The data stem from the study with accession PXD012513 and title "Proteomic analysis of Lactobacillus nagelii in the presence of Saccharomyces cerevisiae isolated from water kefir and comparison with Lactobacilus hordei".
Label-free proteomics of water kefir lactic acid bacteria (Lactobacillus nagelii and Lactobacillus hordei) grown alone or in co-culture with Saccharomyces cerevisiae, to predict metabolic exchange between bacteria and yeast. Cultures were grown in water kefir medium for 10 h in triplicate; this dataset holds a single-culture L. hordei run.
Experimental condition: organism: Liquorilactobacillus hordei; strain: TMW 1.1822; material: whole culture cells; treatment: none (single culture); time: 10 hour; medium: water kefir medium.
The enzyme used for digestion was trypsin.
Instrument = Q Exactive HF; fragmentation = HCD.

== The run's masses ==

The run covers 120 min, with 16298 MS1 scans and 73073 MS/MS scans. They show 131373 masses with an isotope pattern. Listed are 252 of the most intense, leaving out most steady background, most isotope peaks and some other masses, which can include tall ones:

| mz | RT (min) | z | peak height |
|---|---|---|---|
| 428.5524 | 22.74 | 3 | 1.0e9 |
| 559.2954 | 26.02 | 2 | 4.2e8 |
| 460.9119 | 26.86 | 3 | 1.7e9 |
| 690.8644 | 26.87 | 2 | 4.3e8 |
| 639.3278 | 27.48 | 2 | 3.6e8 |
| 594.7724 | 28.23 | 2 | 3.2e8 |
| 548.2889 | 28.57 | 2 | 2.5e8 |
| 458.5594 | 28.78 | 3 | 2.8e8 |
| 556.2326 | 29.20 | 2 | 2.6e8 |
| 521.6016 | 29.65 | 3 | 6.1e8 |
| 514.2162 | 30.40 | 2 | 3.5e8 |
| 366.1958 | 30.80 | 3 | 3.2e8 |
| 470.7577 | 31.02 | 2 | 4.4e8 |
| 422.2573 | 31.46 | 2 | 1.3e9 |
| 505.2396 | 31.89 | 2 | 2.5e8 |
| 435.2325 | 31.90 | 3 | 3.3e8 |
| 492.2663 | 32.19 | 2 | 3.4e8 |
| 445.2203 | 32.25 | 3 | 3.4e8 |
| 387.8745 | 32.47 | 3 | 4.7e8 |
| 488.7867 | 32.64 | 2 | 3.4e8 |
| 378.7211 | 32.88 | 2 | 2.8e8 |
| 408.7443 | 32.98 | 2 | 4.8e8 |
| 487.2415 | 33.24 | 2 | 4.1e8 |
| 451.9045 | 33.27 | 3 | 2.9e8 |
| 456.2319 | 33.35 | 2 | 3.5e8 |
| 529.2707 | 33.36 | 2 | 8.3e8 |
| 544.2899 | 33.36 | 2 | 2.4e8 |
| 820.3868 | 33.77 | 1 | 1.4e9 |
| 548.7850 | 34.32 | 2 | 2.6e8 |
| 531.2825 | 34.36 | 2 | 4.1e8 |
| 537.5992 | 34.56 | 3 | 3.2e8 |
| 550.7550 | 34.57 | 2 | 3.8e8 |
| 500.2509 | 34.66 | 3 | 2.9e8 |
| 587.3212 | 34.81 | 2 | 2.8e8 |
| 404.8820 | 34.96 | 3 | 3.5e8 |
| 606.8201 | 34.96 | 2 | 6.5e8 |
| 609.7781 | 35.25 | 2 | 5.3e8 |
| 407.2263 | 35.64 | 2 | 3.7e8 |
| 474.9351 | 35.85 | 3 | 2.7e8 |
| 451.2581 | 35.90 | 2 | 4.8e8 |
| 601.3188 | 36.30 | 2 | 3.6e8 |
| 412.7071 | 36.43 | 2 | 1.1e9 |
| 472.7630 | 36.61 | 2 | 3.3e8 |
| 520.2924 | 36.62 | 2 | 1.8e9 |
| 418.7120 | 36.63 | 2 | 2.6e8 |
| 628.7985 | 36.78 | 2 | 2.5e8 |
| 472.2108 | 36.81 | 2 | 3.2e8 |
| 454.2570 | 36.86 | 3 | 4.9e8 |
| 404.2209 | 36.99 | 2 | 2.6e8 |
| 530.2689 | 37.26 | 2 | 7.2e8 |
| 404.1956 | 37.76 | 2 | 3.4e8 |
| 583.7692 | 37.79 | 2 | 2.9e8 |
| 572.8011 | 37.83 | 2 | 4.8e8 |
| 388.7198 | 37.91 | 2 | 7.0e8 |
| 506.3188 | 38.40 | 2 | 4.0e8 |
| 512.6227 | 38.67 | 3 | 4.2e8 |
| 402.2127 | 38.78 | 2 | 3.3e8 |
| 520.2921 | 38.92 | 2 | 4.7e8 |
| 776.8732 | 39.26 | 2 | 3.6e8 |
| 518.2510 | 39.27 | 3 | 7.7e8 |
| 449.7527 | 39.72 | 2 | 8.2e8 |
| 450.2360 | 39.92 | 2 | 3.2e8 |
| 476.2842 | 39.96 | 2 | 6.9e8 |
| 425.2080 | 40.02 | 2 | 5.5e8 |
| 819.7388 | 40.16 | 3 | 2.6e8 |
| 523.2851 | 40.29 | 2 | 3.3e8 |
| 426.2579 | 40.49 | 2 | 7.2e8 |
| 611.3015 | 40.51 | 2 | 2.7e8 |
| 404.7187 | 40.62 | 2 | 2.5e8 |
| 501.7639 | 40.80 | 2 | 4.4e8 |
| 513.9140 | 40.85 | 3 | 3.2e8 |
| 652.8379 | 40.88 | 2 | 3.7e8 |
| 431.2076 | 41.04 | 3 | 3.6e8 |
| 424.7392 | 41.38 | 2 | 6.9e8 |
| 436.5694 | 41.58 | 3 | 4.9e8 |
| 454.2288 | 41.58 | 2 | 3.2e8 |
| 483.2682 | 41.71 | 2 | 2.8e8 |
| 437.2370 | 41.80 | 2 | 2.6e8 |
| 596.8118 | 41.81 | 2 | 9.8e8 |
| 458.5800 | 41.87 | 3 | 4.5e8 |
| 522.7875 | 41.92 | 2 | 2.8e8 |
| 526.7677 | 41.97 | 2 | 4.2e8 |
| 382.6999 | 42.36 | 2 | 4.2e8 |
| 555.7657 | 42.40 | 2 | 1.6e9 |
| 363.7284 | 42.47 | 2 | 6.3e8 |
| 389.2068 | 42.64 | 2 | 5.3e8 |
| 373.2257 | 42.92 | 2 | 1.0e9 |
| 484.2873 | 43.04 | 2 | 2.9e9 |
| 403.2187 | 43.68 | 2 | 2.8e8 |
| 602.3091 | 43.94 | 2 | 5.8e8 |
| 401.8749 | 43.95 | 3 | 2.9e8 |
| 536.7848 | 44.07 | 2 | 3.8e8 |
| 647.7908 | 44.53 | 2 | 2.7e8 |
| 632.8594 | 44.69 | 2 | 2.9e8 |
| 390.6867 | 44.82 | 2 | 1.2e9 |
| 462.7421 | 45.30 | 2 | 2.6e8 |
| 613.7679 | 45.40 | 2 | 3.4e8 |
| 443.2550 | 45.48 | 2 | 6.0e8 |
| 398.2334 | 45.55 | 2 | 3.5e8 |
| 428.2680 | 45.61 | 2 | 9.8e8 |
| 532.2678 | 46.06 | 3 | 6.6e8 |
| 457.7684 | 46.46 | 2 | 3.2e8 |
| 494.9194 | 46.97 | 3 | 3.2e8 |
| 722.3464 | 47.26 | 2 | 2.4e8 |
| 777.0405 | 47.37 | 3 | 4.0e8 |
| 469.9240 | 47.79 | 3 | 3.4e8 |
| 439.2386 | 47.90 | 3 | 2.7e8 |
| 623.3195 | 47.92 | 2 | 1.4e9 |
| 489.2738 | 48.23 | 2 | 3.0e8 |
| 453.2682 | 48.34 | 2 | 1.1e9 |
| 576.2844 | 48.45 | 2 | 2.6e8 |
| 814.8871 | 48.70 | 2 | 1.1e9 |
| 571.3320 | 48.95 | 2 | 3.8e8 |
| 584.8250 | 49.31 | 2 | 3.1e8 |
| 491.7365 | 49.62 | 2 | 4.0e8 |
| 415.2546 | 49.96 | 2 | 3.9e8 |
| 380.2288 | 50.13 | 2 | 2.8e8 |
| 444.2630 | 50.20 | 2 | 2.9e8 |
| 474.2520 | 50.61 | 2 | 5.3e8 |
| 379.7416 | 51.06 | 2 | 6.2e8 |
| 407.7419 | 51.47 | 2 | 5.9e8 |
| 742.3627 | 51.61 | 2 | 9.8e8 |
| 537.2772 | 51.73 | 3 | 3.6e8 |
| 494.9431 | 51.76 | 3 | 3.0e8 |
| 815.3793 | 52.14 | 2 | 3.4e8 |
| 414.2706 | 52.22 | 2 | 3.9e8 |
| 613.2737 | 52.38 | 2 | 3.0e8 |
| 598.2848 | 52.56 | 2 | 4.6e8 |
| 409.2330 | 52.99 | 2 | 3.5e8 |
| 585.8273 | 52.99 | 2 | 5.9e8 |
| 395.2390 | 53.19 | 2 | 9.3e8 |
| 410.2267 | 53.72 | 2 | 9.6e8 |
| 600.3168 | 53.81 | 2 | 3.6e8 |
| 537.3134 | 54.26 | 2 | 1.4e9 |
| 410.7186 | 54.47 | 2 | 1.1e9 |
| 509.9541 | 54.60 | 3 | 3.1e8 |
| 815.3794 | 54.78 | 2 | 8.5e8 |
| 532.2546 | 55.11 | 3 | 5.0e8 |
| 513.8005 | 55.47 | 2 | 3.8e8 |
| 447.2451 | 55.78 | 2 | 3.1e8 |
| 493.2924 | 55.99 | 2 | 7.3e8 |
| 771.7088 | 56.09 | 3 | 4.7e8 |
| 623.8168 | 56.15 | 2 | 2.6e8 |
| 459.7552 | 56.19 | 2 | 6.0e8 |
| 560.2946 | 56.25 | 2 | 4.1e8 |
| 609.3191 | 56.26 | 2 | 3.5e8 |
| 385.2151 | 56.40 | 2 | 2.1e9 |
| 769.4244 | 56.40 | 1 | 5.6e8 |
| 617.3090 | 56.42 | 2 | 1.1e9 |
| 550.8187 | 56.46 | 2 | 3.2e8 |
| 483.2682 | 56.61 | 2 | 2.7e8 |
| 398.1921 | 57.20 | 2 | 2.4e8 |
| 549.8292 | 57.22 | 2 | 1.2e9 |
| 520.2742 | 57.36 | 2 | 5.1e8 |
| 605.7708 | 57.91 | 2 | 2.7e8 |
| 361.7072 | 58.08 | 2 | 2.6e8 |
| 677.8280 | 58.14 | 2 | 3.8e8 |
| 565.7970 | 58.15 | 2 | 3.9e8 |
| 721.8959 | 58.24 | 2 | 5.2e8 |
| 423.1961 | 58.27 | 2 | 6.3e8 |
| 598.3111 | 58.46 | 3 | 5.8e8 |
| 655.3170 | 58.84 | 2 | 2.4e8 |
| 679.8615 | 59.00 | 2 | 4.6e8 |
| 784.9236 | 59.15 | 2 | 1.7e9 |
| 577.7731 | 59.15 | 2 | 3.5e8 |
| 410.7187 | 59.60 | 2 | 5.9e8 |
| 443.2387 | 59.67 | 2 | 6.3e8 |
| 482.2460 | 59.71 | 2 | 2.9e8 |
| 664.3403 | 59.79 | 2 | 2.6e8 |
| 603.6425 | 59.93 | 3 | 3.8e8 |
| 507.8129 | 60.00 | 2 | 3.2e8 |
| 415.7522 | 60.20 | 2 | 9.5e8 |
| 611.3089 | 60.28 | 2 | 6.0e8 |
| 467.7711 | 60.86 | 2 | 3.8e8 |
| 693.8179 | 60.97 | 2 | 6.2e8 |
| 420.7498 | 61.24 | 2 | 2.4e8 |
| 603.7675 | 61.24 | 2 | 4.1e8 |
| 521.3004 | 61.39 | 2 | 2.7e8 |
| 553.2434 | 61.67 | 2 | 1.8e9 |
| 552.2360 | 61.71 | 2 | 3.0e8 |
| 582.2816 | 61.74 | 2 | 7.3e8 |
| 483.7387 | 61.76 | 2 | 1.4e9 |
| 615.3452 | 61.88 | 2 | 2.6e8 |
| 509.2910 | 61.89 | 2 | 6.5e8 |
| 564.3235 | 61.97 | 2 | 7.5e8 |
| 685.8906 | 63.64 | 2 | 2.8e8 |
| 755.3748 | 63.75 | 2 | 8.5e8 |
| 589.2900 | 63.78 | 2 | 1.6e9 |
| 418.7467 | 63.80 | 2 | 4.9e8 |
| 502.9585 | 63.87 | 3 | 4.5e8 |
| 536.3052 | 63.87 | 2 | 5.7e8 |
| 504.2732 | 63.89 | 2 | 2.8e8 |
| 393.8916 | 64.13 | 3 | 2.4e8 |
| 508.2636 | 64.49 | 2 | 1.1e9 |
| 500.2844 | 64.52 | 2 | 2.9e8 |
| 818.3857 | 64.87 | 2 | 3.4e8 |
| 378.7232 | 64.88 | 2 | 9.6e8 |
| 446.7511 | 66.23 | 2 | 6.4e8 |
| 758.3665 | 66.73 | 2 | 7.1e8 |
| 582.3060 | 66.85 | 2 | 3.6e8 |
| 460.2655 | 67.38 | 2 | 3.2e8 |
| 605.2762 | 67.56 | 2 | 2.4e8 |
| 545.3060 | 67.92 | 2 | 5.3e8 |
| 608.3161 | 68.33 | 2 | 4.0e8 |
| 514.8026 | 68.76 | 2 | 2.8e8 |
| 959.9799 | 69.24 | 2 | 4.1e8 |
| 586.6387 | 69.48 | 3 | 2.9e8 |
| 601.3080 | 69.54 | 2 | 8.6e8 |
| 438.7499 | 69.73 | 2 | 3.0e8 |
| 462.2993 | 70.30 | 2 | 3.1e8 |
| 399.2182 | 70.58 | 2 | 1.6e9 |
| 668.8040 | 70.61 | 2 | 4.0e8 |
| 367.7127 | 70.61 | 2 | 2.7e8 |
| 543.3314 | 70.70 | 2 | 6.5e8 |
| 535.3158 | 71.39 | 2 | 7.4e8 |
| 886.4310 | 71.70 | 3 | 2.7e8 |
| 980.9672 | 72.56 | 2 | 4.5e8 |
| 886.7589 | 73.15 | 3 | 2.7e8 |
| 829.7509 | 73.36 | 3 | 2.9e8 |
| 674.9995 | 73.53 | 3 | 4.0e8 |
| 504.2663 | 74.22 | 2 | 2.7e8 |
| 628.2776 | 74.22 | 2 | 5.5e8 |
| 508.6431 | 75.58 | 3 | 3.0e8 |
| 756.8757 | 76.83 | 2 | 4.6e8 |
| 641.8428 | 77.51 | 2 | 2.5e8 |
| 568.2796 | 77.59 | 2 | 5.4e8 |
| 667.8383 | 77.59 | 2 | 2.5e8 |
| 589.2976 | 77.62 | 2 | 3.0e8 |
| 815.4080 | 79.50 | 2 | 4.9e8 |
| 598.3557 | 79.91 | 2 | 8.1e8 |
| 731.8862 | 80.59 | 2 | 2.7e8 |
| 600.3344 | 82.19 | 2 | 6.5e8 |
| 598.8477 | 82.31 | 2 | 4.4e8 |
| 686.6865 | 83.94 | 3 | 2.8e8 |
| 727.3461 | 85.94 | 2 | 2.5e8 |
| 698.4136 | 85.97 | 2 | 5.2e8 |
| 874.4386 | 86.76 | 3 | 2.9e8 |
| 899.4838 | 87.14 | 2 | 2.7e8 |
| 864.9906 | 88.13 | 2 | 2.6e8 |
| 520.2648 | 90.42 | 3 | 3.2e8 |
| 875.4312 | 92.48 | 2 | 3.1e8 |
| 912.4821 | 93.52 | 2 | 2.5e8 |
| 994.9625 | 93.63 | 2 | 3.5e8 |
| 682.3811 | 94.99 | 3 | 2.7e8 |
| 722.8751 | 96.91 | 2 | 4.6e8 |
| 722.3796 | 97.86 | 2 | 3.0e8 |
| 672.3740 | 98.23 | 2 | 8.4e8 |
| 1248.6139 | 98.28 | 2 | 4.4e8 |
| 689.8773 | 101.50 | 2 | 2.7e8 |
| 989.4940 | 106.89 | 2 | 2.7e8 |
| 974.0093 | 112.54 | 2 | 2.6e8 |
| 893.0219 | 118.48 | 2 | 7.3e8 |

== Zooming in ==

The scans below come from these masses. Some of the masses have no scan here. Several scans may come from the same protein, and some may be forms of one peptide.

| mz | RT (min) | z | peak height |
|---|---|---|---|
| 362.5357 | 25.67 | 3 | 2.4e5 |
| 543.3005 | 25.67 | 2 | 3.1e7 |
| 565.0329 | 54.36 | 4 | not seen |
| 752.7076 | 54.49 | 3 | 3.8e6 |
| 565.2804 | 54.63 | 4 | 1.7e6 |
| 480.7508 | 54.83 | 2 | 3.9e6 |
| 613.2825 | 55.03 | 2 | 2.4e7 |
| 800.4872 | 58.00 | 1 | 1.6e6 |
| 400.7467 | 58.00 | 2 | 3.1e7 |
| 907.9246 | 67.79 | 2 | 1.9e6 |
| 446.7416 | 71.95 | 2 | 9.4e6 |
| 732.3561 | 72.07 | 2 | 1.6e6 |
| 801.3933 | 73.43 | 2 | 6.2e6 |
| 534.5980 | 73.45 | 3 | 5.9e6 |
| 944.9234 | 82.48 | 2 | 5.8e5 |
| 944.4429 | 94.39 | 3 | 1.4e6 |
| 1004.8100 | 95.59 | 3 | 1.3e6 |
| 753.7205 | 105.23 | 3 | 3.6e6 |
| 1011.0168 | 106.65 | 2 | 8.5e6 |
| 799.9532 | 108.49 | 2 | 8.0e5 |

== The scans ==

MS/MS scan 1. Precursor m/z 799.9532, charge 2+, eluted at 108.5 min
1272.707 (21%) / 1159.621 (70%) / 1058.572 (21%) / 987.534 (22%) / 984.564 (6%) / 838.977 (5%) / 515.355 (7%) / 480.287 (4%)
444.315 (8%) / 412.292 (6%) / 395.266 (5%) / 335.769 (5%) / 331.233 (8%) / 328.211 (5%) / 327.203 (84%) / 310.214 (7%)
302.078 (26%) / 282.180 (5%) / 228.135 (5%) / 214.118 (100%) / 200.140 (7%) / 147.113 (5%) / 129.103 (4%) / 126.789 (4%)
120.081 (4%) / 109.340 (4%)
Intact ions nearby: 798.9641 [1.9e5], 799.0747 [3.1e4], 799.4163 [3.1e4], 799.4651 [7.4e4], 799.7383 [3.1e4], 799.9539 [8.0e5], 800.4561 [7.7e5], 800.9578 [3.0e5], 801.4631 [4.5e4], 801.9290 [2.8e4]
Candidates: {"VNLLTADEEVALALK": "very high"}
Peak annotations:
m/z 214.118: b2
m/z 327.203: b3
m/z 1159.621: y11
m/z 987.534: y9
m/z 1058.572: y10
m/z 1272.707: y12
m/z 444.315: y4
m/z 331.233: y3
m/z 200.140: int(NL-CO)
m/z 515.355: y5
m/z 147.113: y1
m/z 228.135: int(NL)
m/z 129.103: y1-H2O

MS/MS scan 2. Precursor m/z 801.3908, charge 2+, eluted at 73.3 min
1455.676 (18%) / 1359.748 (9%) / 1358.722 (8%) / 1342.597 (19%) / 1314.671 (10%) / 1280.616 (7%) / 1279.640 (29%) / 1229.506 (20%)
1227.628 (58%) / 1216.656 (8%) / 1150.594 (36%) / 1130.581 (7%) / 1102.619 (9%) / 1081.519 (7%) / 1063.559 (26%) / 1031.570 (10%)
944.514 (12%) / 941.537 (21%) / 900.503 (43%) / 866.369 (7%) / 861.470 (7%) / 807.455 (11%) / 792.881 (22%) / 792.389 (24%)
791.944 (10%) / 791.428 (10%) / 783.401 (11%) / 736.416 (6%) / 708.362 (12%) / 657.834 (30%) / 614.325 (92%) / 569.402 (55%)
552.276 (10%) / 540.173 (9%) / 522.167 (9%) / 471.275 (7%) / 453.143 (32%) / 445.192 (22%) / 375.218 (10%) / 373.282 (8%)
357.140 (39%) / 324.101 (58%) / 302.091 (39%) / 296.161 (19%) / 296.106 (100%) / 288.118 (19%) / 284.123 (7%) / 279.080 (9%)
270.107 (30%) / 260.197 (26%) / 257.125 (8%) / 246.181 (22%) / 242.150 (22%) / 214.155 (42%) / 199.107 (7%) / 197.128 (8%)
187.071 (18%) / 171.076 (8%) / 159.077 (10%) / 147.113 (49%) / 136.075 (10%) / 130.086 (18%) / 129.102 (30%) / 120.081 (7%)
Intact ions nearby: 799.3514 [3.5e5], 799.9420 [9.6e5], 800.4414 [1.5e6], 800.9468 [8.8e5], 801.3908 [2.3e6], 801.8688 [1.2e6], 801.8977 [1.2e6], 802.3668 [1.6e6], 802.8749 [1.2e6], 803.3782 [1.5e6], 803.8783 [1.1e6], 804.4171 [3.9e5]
Candidates: {"DATSPADHAAYELLK": "very high"}
Peak annotations:
m/z 614.325: y11 2+
m/z 1227.628: y11
m/z 147.113: y1
m/z 357.140: b4-H2O
m/z 129.102: y1-H2O
m/z 270.107: b3-H2O
m/z 657.834: y12 2+
m/z 260.197: y2
m/z 792.389: parent-H2O 2+
m/z 792.881: parent-NH3 2+
m/z 1229.506: b12
m/z 288.118: b3
m/z 1342.597: b13
m/z 187.071: b2
m/z 130.086: y1-NH3
m/z 1455.676: b14
m/z 708.362: y13 2+
m/z 944.514: y8
m/z 807.455: y7
m/z 136.075: immonium Y
m/z 159.077: a2
m/z 1314.671: y12
m/z 373.282: y3
m/z 284.123: int(PAD)
m/z 866.369: b9
m/z 1130.581: y10
m/z 736.416: y6

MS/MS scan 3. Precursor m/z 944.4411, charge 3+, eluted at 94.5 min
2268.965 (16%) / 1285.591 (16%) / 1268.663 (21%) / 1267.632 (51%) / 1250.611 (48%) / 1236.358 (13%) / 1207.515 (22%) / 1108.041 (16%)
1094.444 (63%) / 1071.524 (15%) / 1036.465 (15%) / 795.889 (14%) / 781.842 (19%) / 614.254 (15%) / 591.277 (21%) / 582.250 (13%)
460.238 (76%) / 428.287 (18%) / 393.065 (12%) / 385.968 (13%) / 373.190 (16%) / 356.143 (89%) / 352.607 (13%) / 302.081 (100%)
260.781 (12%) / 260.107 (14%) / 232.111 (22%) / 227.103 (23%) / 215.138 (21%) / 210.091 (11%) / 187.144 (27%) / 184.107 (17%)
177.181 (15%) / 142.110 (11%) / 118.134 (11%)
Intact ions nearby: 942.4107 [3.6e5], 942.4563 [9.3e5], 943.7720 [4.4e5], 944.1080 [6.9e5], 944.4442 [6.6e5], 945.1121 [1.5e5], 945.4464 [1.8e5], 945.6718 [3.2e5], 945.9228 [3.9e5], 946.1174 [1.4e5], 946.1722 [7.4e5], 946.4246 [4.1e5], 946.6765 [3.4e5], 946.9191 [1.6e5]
Candidates: {"QMLQDLGREPTPEEIGAEMDMPTDK": "high"}
Peak annotations:
m/z 356.143: int(PEE)
m/z 460.238: y4
m/z 1094.444: y10
m/z 1207.515: y11
m/z 232.111: a2
m/z 591.277: y5
m/z 781.842: y14 2+
m/z 373.190: b3
m/z 1285.591: b23 2+
m/z 1071.524: b9
m/z 260.107: b2

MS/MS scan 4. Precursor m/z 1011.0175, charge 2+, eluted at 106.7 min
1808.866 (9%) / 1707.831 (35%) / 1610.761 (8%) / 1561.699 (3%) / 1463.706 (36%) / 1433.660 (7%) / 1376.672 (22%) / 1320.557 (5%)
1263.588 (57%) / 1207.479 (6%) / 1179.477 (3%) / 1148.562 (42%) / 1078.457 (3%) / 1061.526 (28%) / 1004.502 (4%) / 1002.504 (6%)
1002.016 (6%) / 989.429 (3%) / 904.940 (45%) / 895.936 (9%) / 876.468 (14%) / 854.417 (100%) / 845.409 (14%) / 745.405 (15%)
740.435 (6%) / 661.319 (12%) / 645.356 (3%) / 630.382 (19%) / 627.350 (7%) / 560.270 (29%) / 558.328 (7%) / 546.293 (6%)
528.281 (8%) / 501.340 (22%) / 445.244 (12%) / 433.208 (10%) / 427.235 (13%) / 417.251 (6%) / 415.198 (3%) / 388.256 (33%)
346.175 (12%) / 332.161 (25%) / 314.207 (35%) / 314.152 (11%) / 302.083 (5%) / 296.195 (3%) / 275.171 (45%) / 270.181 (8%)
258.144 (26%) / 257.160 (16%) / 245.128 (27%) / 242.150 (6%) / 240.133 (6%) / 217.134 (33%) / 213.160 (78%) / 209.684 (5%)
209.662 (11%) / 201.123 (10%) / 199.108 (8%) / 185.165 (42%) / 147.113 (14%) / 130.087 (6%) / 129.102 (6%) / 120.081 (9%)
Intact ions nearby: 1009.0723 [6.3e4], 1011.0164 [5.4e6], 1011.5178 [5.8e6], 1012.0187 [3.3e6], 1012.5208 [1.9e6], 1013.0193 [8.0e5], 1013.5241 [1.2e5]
Candidates: {"IVTPFSLDSGQMDELIQK": "very high"}
Peak annotations:
m/z 854.417: y15 2+
m/z 213.160: b2
m/z 1263.588: y11
m/z 275.171: y2
m/z 904.940: y16 2+
m/z 1148.562: y10
m/z 185.165: a2
m/z 1463.706: y13
m/z 314.207: b3
m/z 1707.831: y15
m/z 388.256: y3
m/z 217.134: int(PF-CO)
m/z 560.270: int(PFSLD)
m/z 1061.526: y9
m/z 245.128: int(PF)
m/z 258.144: y2-NH3
m/z 332.161: int(PFS)
m/z 1376.672: y12
m/z 501.340: y4
m/z 630.382: y5
m/z 257.160: y2-H2O
m/z 745.405: y6
m/z 147.113: y1
m/z 845.409: y15-H2O 2+
m/z 346.175: int(TPF)
m/z 445.244: int(VTPF)
m/z 314.152: int(PFS-H2O)
m/z 433.208: int(TPFS)
m/z 201.123: int(VT)
m/z 1808.866: y16
m/z 120.081: immonium F
m/z 895.936: y16-H2O 2+
m/z 199.108: int(TP)
m/z 1610.761: y14
m/z 558.328: b5
m/z 627.350: b6-H2O
m/z 130.087: y1-NH3
m/z 129.102: y1-H2O
m/z 1002.504: parent-NH3 2+
m/z 242.150: int(IQ)
m/z 740.435: b7-H2O
m/z 1002.016: parent-H2O 2+
m/z 1004.502: y8
m/z 645.356: b6
m/z 296.195: b3-H2O

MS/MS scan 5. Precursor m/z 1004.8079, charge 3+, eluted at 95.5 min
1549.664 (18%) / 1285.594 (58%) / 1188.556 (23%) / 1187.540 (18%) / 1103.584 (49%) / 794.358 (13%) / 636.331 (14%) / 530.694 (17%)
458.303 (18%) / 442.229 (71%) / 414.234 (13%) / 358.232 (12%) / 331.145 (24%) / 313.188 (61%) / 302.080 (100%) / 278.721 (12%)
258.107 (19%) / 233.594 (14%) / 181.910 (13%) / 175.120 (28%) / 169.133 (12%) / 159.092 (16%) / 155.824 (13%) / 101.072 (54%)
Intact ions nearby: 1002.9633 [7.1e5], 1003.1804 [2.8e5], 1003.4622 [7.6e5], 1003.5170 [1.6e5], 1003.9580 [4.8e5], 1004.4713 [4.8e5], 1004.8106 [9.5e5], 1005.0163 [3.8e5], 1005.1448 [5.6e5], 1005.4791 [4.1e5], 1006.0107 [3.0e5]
Candidates: {"IAQEPVSLETPIGEEDDSHLGDFIEDR as its M+1 isotope": "low"}
Peak annotations:
m/z 442.229: b4
m/z 313.188: b3
m/z 1285.594: y23 2+
m/z 101.072: immonium Q
m/z 175.120: y1
m/z 1188.556: y10
m/z 1187.540: y21 2+
m/z 794.358: y6
m/z 414.234: a4

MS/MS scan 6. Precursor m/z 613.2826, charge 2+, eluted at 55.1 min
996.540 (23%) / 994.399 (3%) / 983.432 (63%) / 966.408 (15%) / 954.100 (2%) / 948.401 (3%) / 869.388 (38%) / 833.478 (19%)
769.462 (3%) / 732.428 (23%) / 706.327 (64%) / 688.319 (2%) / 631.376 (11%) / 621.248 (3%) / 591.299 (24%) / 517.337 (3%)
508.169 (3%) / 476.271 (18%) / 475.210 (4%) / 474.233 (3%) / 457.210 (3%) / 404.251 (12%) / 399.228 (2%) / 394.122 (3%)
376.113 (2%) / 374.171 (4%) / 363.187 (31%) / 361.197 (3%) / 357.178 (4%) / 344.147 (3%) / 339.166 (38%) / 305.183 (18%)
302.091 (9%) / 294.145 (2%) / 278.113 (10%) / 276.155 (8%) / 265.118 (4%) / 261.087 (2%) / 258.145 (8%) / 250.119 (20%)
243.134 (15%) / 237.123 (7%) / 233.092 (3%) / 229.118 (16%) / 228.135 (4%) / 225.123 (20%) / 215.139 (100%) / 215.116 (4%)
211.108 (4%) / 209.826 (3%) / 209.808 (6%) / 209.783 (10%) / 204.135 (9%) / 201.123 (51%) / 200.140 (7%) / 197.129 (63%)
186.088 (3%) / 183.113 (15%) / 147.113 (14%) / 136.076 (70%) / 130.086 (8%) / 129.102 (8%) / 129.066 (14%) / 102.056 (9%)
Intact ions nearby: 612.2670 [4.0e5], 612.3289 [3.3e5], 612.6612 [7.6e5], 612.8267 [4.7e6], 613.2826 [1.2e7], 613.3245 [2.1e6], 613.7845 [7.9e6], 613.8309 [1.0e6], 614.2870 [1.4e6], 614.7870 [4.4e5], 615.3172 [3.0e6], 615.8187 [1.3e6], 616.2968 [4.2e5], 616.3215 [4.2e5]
Candidates: {"EINYDDLSEK": "very high"}
Peak annotations:
m/z 215.139: a2
m/z 136.076: immonium Y
m/z 706.327: y6
m/z 983.432: y8
m/z 201.123: int(LS)
m/z 869.388: y7
m/z 339.166: b3-H2O
m/z 363.187: y3
m/z 591.299: y5
m/z 225.123: b2-H2O
m/z 250.119: int(NY-CO)
m/z 476.271: y4
m/z 229.118: int(DL)
m/z 183.113: int(LS-H2O)
m/z 243.134: b2
m/z 966.408: y8-NH3
m/z 147.113: y1
m/z 278.113: int(NY)
m/z 102.056: a1
m/z 276.155: y2
m/z 130.086: y1-NH3
m/z 129.102: y1-H2O
m/z 258.145: y2-H2O
m/z 200.140: int(IN-CO)
m/z 228.135: int(IN)
m/z 357.178: b3
m/z 508.169: int(NYDD)
m/z 344.147: int(DDL)
m/z 394.122: int(YDD)
m/z 688.319: y6-H2O

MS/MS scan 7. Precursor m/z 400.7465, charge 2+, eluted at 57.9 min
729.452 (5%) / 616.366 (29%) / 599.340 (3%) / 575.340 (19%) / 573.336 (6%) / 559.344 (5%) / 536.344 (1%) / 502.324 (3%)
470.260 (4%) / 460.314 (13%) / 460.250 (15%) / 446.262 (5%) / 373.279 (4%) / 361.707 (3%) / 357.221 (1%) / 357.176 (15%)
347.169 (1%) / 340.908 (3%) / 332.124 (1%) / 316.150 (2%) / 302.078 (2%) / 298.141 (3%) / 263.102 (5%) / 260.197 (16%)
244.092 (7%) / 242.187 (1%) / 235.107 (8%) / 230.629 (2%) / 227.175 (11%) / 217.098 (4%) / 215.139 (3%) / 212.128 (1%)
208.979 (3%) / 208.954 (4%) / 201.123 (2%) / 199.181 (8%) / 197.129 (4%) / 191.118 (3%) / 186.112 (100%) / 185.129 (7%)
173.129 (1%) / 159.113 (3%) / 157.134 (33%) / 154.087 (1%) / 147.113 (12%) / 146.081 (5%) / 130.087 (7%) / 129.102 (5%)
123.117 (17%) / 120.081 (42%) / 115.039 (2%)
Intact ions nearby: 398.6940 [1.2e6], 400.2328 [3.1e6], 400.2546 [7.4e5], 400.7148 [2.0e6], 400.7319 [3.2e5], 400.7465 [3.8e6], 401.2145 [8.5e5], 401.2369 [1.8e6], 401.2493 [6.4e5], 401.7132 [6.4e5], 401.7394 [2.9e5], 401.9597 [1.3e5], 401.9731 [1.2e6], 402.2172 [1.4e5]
Candidates: {"ALNELIK": "very high"}
Peak annotations:
m/z 157.134: a2
m/z 616.366: y5
m/z 260.197: y2
m/z 357.176: int(LNE)
m/z 147.113: y1
m/z 185.129: b2
m/z 130.087: y1-NH3
m/z 729.452: y6
m/z 129.102: y1-H2O
m/z 373.279: y3
m/z 470.260: int(LNEL)
m/z 599.340: y5-NH3
m/z 502.324: y4
m/z 242.187: y2-H2O

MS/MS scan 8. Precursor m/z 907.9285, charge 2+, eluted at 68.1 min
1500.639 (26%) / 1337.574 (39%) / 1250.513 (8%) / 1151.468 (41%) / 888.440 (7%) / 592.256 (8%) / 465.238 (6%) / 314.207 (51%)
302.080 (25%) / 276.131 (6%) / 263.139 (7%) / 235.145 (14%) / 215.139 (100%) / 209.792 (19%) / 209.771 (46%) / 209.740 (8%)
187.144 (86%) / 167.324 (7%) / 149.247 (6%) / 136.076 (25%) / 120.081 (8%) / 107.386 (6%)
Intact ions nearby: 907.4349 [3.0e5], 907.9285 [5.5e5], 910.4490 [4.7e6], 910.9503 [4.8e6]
Candidates: no reliable match

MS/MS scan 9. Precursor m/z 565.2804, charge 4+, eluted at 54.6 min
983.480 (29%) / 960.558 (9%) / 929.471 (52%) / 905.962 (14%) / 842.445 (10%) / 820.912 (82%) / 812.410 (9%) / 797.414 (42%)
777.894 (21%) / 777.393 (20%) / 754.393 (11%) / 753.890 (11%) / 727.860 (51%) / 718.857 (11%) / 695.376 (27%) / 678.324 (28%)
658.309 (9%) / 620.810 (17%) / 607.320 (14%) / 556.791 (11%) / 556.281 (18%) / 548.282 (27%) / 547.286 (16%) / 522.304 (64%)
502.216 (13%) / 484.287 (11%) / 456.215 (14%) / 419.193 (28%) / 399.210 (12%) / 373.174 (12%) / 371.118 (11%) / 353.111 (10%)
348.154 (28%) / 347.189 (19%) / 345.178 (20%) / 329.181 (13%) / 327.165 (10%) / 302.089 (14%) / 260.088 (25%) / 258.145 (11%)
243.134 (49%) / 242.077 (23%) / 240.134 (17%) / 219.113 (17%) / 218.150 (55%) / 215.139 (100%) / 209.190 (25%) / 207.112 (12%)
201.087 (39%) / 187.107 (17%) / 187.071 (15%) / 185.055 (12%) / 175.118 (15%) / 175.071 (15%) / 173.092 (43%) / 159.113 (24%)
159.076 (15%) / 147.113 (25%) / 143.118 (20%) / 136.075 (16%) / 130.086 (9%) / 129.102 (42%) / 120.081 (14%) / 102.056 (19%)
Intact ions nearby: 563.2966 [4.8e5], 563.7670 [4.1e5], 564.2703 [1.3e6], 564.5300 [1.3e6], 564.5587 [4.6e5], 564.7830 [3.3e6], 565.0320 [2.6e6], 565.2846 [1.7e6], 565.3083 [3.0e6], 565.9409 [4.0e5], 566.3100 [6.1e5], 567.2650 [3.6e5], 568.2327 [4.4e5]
Candidates: {"LEDSGISVVDEKGEPSEHSLK as its M+3 isotope": "very high"}
Peak annotations:
m/z 215.139: a2
m/z 820.912: y15 2+
m/z 727.860: y13 2+
m/z 243.134: b2
m/z 129.102: y1-H2O
m/z 797.414: y7
m/z 983.480: y9
m/z 678.324: y12 2+
m/z 147.113: y1
m/z 260.088: int(DSG)
m/z 242.077: int(DSG-H2O)
m/z 777.894: y14 2+ isotope
m/z 345.178: int(SGIS)
m/z 777.393: y14 2+
m/z 102.056: immonium E
m/z 240.134: int(SGI-H2O)
m/z 620.810: y11 2+
m/z 547.286: y10-H2O 2+
m/z 905.962: y17 2+
m/z 502.216: b5
m/z 373.174: int(DEK)
m/z 399.210: y7 2+
m/z 258.145: int(SGI)
m/z 718.857: y13-H2O 2+
m/z 484.287: y4
m/z 130.086: y1-NH3

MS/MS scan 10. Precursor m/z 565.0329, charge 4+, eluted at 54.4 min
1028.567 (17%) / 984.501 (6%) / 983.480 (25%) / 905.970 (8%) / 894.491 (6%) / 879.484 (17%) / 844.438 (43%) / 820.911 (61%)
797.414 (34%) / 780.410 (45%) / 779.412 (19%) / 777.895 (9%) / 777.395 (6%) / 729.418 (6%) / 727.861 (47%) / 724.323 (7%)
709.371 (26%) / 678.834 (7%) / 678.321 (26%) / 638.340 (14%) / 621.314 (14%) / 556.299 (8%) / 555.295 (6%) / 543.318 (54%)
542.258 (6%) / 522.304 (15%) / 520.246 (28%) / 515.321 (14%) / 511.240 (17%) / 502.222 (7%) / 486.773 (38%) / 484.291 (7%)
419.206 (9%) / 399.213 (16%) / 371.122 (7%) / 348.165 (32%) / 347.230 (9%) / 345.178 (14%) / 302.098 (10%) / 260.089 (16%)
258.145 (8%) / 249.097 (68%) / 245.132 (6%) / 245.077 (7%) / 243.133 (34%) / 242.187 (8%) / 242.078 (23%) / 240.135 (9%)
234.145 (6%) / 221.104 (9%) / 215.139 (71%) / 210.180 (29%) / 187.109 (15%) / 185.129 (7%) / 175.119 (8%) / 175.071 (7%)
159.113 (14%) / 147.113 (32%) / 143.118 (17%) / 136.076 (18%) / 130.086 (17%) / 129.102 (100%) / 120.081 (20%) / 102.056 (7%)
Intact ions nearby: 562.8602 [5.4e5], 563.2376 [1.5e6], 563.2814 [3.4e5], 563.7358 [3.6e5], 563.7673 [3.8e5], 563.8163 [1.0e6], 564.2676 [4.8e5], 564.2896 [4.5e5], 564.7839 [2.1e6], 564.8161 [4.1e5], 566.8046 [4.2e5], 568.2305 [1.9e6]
Candidates: {"LEDSGISVVDEKGEPSEHSLK as its M+2 isotope": "very high"}
Peak annotations:
m/z 129.102: y1-H2O
m/z 215.139: a2
m/z 820.911: y15 2+
m/z 727.861: y13 2+
m/z 780.410: y7-H2O isotope
m/z 243.133: b2
m/z 797.414: y7
m/z 147.113: y1
m/z 678.321: y12 2+
m/z 983.480: y9
m/z 242.078: int(DSG-H2O)
m/z 779.412: y7-H2O
m/z 130.086: y1-NH3
m/z 260.089: int(DSG)
m/z 399.213: y7 2+
m/z 345.178: int(SGIS)
m/z 777.895: y14 2+ isotope
m/z 240.135: int(SGI-H2O)
m/z 347.230: y3
m/z 258.145: int(SGI)
m/z 556.299: y10 2+
m/z 905.970: y17 2+
m/z 242.187: y2-H2O
m/z 484.291: y4
m/z 102.056: immonium E
m/z 502.222: b5
m/z 777.395: y14 2+

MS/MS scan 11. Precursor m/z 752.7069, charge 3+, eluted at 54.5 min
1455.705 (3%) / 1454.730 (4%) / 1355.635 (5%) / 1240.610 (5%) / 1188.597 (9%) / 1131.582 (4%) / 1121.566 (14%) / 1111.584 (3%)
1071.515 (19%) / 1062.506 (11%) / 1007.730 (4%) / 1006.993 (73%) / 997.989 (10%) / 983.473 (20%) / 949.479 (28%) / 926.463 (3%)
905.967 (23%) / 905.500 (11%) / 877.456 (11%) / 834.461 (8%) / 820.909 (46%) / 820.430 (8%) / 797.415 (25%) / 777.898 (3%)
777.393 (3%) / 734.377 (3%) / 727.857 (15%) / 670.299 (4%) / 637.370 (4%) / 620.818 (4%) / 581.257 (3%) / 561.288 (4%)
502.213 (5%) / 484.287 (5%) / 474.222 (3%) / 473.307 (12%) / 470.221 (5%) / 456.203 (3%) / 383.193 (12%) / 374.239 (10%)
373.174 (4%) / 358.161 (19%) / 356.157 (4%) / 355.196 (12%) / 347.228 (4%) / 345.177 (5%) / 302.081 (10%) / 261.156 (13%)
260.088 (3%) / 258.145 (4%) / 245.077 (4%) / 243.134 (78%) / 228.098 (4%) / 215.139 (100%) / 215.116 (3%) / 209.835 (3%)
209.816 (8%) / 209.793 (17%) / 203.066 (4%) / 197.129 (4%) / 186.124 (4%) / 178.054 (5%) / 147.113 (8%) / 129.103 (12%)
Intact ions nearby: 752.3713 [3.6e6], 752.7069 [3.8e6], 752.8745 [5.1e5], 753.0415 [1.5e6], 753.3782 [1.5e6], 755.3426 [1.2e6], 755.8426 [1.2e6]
Candidates: {"LEDSGISVVDEKGEPSEHSLK as its M+1 isotope": "very high"}
Peak annotations:
m/z 215.139: a2
m/z 243.134: b2
m/z 1006.993: y19 2+
m/z 820.909: y15 2+
m/z 949.479: y18 2+
m/z 797.415: y7
m/z 905.967: y17 2+
m/z 983.473: y9
m/z 1071.515: y20 2+
m/z 358.161: b3
m/z 727.857: y13 2+
m/z 129.103: y1-H2O
m/z 877.456: y16 2+
m/z 1062.506: y20-H2O 2+
m/z 997.989: y19-H2O 2+
m/z 147.113: y1
m/z 502.213: b5
m/z 1355.635: y12
m/z 484.287: y4
m/z 1240.610: y11
m/z 345.177: int(SGIS)
m/z 186.124: int(KG)
m/z 1454.730: y13
m/z 347.228: y3
m/z 620.818: y11 2+
m/z 203.066: int(DS)
m/z 245.077: int(ED)
m/z 258.145: int(EK)
m/z 373.174: int(DEK)
m/z 777.898: y14 2+ isotope
m/z 1111.584: y10
m/z 926.463: y8
m/z 474.222: a5
m/z 260.088: int(DSG)
m/z 777.393: y14 2+

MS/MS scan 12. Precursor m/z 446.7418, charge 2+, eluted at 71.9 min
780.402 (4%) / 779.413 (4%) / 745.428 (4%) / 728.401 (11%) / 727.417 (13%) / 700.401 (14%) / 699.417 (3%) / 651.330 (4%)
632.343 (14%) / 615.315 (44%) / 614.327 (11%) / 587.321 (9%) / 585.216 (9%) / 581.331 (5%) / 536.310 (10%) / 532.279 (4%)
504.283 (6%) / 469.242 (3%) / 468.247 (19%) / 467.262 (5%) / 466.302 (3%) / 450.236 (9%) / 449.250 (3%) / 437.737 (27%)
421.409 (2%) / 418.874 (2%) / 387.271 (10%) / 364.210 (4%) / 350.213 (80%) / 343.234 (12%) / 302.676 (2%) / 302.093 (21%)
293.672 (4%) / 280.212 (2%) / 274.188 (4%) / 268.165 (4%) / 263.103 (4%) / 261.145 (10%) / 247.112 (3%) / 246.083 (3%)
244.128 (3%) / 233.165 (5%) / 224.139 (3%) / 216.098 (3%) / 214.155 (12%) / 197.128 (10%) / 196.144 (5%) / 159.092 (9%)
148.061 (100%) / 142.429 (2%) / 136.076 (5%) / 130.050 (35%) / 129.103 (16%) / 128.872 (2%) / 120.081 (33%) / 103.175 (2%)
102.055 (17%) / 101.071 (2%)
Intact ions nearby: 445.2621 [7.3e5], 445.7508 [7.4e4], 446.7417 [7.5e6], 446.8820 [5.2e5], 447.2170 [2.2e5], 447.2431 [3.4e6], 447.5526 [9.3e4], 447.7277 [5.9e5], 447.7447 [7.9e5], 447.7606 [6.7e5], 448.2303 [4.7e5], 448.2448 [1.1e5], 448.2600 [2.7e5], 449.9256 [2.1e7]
Candidates: {"QLKDFLE": "high"}
Peak annotations:
m/z 148.061: y1
m/z 615.315: b5-NH3
m/z 130.050: y1-H2O
m/z 120.081: immonium F
m/z 437.737: parent-H2O 2+
m/z 468.247: b4-NH3
m/z 102.055: immonium E
m/z 632.343: b5
m/z 727.417: b6-H2O
m/z 214.155: a2
m/z 614.327: b5-H2O
m/z 728.401: b6-NH3
m/z 261.145: y2
m/z 504.283: int(LKDF)
m/z 467.262: b4-H2O
m/z 651.330: y5
m/z 263.103: int(DF)
m/z 364.210: b6-H2O 2+
m/z 745.428: b6
m/z 244.128: int(KD)
m/z 224.139: b2-H2O
m/z 101.071: a1

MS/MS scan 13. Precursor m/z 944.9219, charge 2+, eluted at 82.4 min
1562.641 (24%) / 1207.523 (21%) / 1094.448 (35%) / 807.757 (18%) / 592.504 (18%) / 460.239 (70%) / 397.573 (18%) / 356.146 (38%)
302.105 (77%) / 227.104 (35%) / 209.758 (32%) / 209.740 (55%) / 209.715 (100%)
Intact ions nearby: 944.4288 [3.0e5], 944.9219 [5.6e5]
Candidates: {"EPVPEEIGAEMDMPTDK as its M+1 isotope": "high"}
Peak annotations:
m/z 460.239: y4
m/z 356.146: int(PEE)
m/z 1094.448: y10
m/z 227.104: b2
m/z 1562.641: y14
m/z 1207.523: y11

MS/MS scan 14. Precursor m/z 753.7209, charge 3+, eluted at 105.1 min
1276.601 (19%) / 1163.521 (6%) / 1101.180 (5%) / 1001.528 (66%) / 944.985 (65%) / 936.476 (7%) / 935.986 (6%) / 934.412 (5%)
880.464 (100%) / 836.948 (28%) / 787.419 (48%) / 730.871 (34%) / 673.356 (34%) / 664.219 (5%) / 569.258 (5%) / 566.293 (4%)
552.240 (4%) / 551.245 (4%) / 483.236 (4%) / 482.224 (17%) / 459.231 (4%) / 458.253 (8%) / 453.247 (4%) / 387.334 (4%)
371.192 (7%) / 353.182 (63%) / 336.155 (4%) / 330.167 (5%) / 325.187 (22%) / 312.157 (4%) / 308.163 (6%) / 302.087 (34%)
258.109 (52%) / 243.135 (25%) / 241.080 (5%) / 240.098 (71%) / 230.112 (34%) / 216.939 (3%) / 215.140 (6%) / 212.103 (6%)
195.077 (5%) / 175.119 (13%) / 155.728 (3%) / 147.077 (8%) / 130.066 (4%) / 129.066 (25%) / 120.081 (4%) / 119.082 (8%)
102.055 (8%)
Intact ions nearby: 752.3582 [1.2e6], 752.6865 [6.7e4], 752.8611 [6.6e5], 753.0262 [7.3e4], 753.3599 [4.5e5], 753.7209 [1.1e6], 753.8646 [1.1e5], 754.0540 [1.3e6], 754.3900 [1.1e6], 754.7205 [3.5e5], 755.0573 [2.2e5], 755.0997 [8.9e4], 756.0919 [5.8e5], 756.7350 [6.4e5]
Candidates: {"EQLESVLDTLTDREENVLR": "very high"}
Peak annotations:
m/z 880.464: y15 2+
m/z 240.098: b2-H2O
m/z 1001.528: y17 2+
m/z 944.985: y16 2+
m/z 353.182: b3-H2O
m/z 258.109: b2
m/z 787.419: y13 2+
m/z 730.871: y12 2+
m/z 230.112: a2
m/z 673.356: y11 2+
m/z 836.948: y14 2+
m/z 243.135: int(LE)
m/z 482.224: b4-H2O
m/z 175.119: y1
m/z 102.055: a1
m/z 458.253: y7 2+
m/z 936.476: y16-NH3 2+
m/z 371.192: b3
m/z 215.140: int(TL)
m/z 935.986: y16-H2O 2+
m/z 569.258: b5-H2O
m/z 330.167: int(LES)
m/z 241.080: b2-NH3
m/z 312.157: int(LES-H2O)
m/z 566.293: y9 2+

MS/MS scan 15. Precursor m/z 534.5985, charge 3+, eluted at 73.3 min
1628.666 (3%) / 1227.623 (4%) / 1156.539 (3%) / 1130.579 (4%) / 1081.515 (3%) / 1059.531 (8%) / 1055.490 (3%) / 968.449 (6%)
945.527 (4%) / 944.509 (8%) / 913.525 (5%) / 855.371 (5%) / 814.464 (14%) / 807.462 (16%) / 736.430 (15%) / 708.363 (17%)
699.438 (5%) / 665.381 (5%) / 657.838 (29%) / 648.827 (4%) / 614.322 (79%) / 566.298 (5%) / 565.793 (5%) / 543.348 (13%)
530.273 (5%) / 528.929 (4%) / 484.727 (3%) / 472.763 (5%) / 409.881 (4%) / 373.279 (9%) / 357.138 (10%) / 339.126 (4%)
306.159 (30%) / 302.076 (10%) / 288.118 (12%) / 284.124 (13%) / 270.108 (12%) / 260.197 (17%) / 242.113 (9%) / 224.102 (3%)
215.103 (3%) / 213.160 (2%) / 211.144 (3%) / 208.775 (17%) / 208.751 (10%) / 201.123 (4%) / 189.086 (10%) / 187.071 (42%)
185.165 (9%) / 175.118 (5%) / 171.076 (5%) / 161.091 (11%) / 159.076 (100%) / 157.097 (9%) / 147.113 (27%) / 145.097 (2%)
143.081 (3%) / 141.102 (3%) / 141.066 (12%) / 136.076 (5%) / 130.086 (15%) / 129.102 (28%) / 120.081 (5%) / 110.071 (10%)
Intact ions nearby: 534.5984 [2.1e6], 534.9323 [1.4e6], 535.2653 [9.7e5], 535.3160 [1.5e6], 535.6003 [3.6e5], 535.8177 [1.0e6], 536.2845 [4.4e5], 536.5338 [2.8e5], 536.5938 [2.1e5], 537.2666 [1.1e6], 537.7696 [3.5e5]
Same neutral mass as scan 2, at another charge and at about the same time. Shared peaks include scan 2's y6, y7, y8, y10, y11, y11 2+, y12 2+ and y13 2+.
Candidates: {"DATSPADHAAYELLK": "very high"}
Peak annotations:
m/z 159.076: a2
m/z 614.322: y11 2+
m/z 187.071: b2
m/z 657.838: y12 2+
m/z 129.102: y1-H2O
m/z 147.113: y1
m/z 260.197: y2
m/z 708.363: y13 2+
m/z 807.462: y7
m/z 736.430: y6
m/z 130.086: y1-NH3
m/z 284.124: int(PAD)
m/z 288.118: b3
m/z 270.108: b3-H2O
m/z 161.091: int(TS-CO)
m/z 189.086: int(TS)
m/z 357.138: b4-H2O
m/z 110.071: immonium H
m/z 373.279: y3
m/z 944.509: y8
m/z 1059.531: y9
m/z 136.076: immonium Y
m/z 472.763: y8 2+
m/z 566.298: y10 2+ isotope
m/z 530.273: y9 2+
m/z 565.793: y10 2+
m/z 171.076: int(TS-H2O)
m/z 665.381: y5
m/z 648.827: y12-H2O 2+
m/z 1130.579: y10
m/z 528.929: parent-NH3 3+
m/z 1227.623: y11
m/z 143.081: int(AA)

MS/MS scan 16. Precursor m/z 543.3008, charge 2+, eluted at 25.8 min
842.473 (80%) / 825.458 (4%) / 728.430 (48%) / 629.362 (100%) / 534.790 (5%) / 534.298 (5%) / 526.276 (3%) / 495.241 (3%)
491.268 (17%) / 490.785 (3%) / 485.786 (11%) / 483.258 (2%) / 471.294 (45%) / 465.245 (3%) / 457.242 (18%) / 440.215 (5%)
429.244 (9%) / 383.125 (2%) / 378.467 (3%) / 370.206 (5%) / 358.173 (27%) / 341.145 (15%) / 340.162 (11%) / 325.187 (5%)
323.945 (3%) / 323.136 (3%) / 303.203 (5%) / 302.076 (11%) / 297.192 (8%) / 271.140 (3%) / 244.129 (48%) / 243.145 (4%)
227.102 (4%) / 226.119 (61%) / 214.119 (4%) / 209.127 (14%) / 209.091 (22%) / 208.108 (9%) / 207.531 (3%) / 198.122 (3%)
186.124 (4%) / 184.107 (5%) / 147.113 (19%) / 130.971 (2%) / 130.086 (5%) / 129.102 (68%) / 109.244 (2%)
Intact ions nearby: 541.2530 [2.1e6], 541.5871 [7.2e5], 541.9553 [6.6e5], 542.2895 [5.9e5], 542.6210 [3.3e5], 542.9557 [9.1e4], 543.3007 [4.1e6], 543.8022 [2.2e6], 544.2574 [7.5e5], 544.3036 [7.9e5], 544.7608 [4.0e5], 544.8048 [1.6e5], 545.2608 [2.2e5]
Candidates: {"DKNVSAPAGVK": "very high"}
Peak annotations:
m/z 629.362: y7
m/z 842.473: y9
m/z 129.102: y1-H2O
m/z 226.119: b2-H2O
m/z 728.430: y8
m/z 244.129: b2
m/z 471.294: y5
m/z 358.173: b3
m/z 147.113: y1
m/z 457.242: b4
m/z 341.145: b3-NH3
m/z 485.786: y10 2+
m/z 340.162: b3-H2O
m/z 429.244: a4
m/z 325.187: int(PAGV)
m/z 130.086: y1-NH3
m/z 534.298: parent-H2O 2+
m/z 534.790: parent-NH3 2+
m/z 303.203: y3
m/z 440.215: b4-NH3
m/z 227.102: b2-NH3
m/z 186.124: int(NV-CO)
m/z 214.119: int(NV)
m/z 243.145: int(KN)

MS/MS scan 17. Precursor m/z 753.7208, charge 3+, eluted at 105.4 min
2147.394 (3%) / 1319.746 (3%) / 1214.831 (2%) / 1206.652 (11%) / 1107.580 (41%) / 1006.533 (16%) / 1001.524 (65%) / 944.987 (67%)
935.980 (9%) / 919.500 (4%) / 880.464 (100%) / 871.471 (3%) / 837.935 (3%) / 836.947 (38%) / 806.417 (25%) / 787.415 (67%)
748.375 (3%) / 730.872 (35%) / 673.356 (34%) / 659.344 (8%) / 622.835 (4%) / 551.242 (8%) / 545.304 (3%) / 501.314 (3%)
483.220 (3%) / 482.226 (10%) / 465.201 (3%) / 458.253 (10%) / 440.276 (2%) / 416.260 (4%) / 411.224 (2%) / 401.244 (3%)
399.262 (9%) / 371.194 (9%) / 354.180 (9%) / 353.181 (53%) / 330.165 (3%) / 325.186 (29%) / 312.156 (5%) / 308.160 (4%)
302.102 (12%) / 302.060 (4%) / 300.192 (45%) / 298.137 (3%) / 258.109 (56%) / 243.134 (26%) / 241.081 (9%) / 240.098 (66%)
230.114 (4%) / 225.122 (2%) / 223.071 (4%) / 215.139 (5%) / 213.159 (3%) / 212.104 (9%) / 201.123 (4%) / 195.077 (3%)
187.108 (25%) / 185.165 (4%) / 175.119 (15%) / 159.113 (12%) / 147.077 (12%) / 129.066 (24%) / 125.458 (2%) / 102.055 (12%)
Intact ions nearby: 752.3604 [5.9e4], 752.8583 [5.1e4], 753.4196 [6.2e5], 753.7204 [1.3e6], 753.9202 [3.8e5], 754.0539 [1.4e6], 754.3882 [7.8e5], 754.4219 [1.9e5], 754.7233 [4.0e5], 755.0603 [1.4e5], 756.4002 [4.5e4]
The same precursor as scan 14 and at about the same time. Shared peaks include that scan's y7 2+, y11 2+, y12 2+, y13 2+, y14 2+, y15 2+, y16 2+ and y17 2+.
Candidates: {"EQLESVLDTLTDREENVLR": "very high"}
Peak annotations:
m/z 880.464: y15 2+
m/z 944.987: y16 2+
m/z 787.415: y13 2+
m/z 240.098: b2-H2O
m/z 1001.524: y17 2+
m/z 258.109: b2
m/z 353.181: b3-H2O
m/z 300.192: int(SVL)
m/z 836.947: y14 2+
m/z 730.872: y12 2+
m/z 673.356: y11 2+
m/z 243.134: int(LE)
m/z 187.108: int(SV)
m/z 175.119: y1
m/z 159.113: int(SV-CO)
m/z 102.055: a1
m/z 482.226: b4-H2O
m/z 458.253: y7 2+
m/z 241.081: b2-NH3
m/z 935.980: y16-H2O 2+
m/z 371.194: b3
m/z 215.139: int(TL)
m/z 312.156: int(LES-H2O)
m/z 230.114: a2
m/z 622.835: y10 2+
m/z 185.165: int(VL-CO)
m/z 501.314: y4
m/z 330.165: int(LES)
m/z 213.159: int(VL)
m/z 225.122: int(LE-H2O)

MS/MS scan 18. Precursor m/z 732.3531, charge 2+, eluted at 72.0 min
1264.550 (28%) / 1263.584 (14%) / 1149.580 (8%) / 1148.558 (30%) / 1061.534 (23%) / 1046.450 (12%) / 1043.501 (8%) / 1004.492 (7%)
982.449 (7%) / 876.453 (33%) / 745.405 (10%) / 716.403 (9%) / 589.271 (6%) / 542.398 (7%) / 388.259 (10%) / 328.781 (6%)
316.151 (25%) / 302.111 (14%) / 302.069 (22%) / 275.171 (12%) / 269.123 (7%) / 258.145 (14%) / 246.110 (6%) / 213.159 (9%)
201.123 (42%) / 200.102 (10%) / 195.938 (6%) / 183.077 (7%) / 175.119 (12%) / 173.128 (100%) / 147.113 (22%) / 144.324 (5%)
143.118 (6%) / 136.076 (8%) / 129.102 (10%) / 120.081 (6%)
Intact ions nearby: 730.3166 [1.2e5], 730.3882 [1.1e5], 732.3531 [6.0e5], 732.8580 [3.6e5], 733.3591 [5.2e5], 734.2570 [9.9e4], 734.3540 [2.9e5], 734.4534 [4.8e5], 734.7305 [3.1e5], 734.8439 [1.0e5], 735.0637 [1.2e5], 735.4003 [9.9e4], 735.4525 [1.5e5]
Relative to scan 4, the neutral mass is about 557.33 Da lighter. Shared peaks include that scan's y1, y2, y3, y6, y8, y9, y10 and y11.
Candidates: {"SLDSGQMDELIQK": "very high"}
Peak annotations:
m/z 173.128: a2
m/z 201.123: b2
m/z 876.453: y7
m/z 1148.558: y10
m/z 316.151: b3
m/z 1061.534: y9
m/z 147.113: y1
m/z 258.145: y2-NH3
m/z 1263.584: y11
m/z 275.171: y2
m/z 388.259: y3
m/z 129.102: y1-H2O
m/z 745.405: y6
m/z 1043.501: y9-H2O
m/z 1004.492: y8

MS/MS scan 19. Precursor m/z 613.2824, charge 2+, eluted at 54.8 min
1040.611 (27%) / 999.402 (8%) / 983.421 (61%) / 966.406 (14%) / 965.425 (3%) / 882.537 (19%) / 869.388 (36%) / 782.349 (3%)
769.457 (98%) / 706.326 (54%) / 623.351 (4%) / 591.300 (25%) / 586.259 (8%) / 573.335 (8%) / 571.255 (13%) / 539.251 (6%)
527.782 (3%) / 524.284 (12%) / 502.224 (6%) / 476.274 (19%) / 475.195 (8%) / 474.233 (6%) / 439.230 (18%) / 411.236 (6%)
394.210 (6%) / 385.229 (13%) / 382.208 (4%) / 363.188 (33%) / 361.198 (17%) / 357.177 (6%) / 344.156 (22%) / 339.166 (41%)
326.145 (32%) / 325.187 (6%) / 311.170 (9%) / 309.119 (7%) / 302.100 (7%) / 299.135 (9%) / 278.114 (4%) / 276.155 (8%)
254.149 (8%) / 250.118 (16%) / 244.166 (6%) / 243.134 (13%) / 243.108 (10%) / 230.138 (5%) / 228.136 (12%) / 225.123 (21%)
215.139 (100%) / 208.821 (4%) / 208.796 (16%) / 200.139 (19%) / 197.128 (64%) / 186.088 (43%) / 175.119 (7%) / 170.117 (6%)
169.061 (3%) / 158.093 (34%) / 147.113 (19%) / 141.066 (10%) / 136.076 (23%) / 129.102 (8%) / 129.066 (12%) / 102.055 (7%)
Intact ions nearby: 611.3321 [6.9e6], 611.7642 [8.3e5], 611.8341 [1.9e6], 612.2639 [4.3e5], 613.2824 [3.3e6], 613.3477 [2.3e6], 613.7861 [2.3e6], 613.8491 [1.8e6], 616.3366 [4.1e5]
Same precursor as scan 6 and at about the same time. Shared peaks include scan 6's b3, y1, y2, y3, y4, y5, y6 and y7.
Candidates: {"EINYDDLSEK": "very high"}
Peak annotations:
m/z 215.139: a2
m/z 706.326: y6
m/z 339.166: b3-H2O
m/z 869.388: y7
m/z 363.188: y3
m/z 591.300: y5
m/z 136.076: immonium Y
m/z 225.123: b2-H2O
m/z 200.139: int(IN-CO)
m/z 147.113: y1
m/z 476.274: y4
m/z 250.118: int(NY-CO)
m/z 966.406: y8-NH3
m/z 243.134: b2
m/z 228.136: int(IN)
m/z 276.155: y2
m/z 129.102: y1-H2O
m/z 102.055: a1
m/z 357.177: b3
m/z 278.114: int(NY)
m/z 965.425: y8-H2O
Probably mixed in: NAGTLPVNAAAVK, charge 2, m/z 613.35; its peaks: b2 186.088, b3 243.108, b4 344.156, y6 573.335, y8 769.457, y9 882.537, y11 1040.611

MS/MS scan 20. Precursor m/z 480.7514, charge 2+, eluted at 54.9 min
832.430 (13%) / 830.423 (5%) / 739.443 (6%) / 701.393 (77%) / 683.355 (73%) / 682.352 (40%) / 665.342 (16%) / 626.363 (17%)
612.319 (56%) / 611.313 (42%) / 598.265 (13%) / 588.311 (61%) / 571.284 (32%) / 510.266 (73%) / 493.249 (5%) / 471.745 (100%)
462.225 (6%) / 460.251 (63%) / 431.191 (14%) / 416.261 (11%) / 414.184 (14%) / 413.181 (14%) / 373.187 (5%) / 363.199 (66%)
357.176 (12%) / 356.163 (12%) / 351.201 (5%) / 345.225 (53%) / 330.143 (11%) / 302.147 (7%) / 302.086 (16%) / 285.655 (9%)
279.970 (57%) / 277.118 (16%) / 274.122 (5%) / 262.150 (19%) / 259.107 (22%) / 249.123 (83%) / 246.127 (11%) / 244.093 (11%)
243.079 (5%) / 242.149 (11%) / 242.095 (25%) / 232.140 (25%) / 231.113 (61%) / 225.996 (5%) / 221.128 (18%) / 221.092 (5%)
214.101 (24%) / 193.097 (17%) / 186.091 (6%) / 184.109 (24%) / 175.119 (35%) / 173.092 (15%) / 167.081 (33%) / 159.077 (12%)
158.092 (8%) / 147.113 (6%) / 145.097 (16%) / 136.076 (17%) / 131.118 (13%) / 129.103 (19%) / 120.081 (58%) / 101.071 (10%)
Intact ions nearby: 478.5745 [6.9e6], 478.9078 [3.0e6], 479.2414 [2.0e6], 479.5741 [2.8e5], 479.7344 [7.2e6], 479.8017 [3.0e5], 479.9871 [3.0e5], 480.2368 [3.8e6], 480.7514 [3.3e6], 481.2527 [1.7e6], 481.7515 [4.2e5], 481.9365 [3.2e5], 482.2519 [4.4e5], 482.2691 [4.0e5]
Candidates: {"QMLQDLGR": "very high"}
Peak annotations:
m/z 471.745: parent-H2O 2+
m/z 701.393: y6
m/z 460.251: y4
m/z 588.311: y5
m/z 345.225: y3
m/z 175.119: y1
m/z 571.284: y5-NH3
m/z 242.095: b2-H2O
m/z 232.140: y2
m/z 832.430: y7
m/z 598.265: b5-H2O
m/z 357.176: int(LQD)
m/z 356.163: b3-NH3
m/z 101.071: a1
m/z 285.655: y5-H2O 2+
m/z 158.092: y1-NH3
m/z 373.187: b3
m/z 243.079: b2-NH3
m/z 351.201: y6 2+

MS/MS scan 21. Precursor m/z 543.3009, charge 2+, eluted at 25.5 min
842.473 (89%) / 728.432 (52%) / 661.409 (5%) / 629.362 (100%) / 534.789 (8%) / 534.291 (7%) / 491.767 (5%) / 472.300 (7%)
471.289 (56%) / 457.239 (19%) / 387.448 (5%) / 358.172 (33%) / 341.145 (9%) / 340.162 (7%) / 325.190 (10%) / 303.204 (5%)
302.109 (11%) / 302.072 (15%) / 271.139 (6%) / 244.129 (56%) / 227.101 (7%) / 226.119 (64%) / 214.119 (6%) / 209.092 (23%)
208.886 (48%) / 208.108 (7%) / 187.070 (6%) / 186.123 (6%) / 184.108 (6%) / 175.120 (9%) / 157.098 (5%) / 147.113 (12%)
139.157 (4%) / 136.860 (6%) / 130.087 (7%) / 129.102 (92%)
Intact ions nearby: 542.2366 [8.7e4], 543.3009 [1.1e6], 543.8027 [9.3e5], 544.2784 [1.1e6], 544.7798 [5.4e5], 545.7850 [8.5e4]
The same precursor as scan 16 and at about the same time. Shared peaks include scan 16's b3, b4, y1, y3, y5, y7, y8 and y9.
Candidates: {"DKNVSAPAGVK": "very high"}
Peak annotations:
m/z 629.362: y7
m/z 129.102: y1-H2O
m/z 842.473: y9
m/z 226.119: b2-H2O
m/z 244.129: b2
m/z 471.289: y5
m/z 728.432: y8
m/z 358.172: b3
m/z 457.239: b4
m/z 147.113: y1
m/z 325.190: int(PAGV)
m/z 341.145: b3-NH3
m/z 534.789: parent-NH3 2+
m/z 340.162: b3-H2O
m/z 227.101: b2-NH3
m/z 130.087: y1-NH3
m/z 534.291: parent-H2O 2+
m/z 186.123: int(NV-CO)
m/z 214.119: int(NV)
m/z 303.204: y3
m/z 157.098: int(GV)

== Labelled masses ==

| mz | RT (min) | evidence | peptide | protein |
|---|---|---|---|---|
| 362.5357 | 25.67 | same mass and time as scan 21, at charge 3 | DKNVSAPAGVK | sigA |
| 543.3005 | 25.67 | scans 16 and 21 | DKNVSAPAGVK | sigA |
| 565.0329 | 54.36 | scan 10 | LEDSGISVVDEKGEPSEHSLK as its M+2 isotope | sigA |
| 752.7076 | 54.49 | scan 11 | LEDSGISVVDEKGEPSEHSLK as its M+1 isotope | sigA |
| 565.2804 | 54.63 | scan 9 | LEDSGISVVDEKGEPSEHSLK as its M+3 isotope | sigA |
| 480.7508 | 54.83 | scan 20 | QMLQDLGR | sigA |
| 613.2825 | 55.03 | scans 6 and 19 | EINYDDLSEK | sigA |
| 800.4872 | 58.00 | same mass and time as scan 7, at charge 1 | ALNELIK | sigA |
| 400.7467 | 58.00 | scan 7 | ALNELIK | sigA |
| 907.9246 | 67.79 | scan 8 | no label | - |
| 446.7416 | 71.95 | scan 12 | QLKDFLE | sigA |
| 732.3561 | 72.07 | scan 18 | SLDSGQMDELIQK | sigA |
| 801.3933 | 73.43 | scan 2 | DATSPADHAAYELLK | sigA |
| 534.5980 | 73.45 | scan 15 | DATSPADHAAYELLK | sigA |
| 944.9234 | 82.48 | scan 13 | EPVPEEIGAEMDMPTDK as its M+1 isotope | sigA |
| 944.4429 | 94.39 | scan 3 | QMLQDLGREPTPEEIGAEMDMPTDK | a variant or close relative of sigA |
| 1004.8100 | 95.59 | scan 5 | IAQEPVSLETPIGEEDDSHLGDFIEDR as its M+1 isotope (uncertain) | sigA, if the peptide is right |
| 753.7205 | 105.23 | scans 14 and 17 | EQLESVLDTLTDREENVLR | sigA |
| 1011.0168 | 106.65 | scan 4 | IVTPFSLDSGQMDELIQK | sigA |
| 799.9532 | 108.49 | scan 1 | VNLLTADEEVALALK | sigA |

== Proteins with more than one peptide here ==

- Scans 1, 2, 3, 4, 6, 7, 9, 10, 11, 12, 13, 14, 15, 16, 17, 18, 19, 20 and 21: 13 peptides of RNA polymerase sigma factor SigA (sigA, A0A3S6QT04, Liquorilactobacillus hordei) or of its close relatives. Scan 5 may belong here too.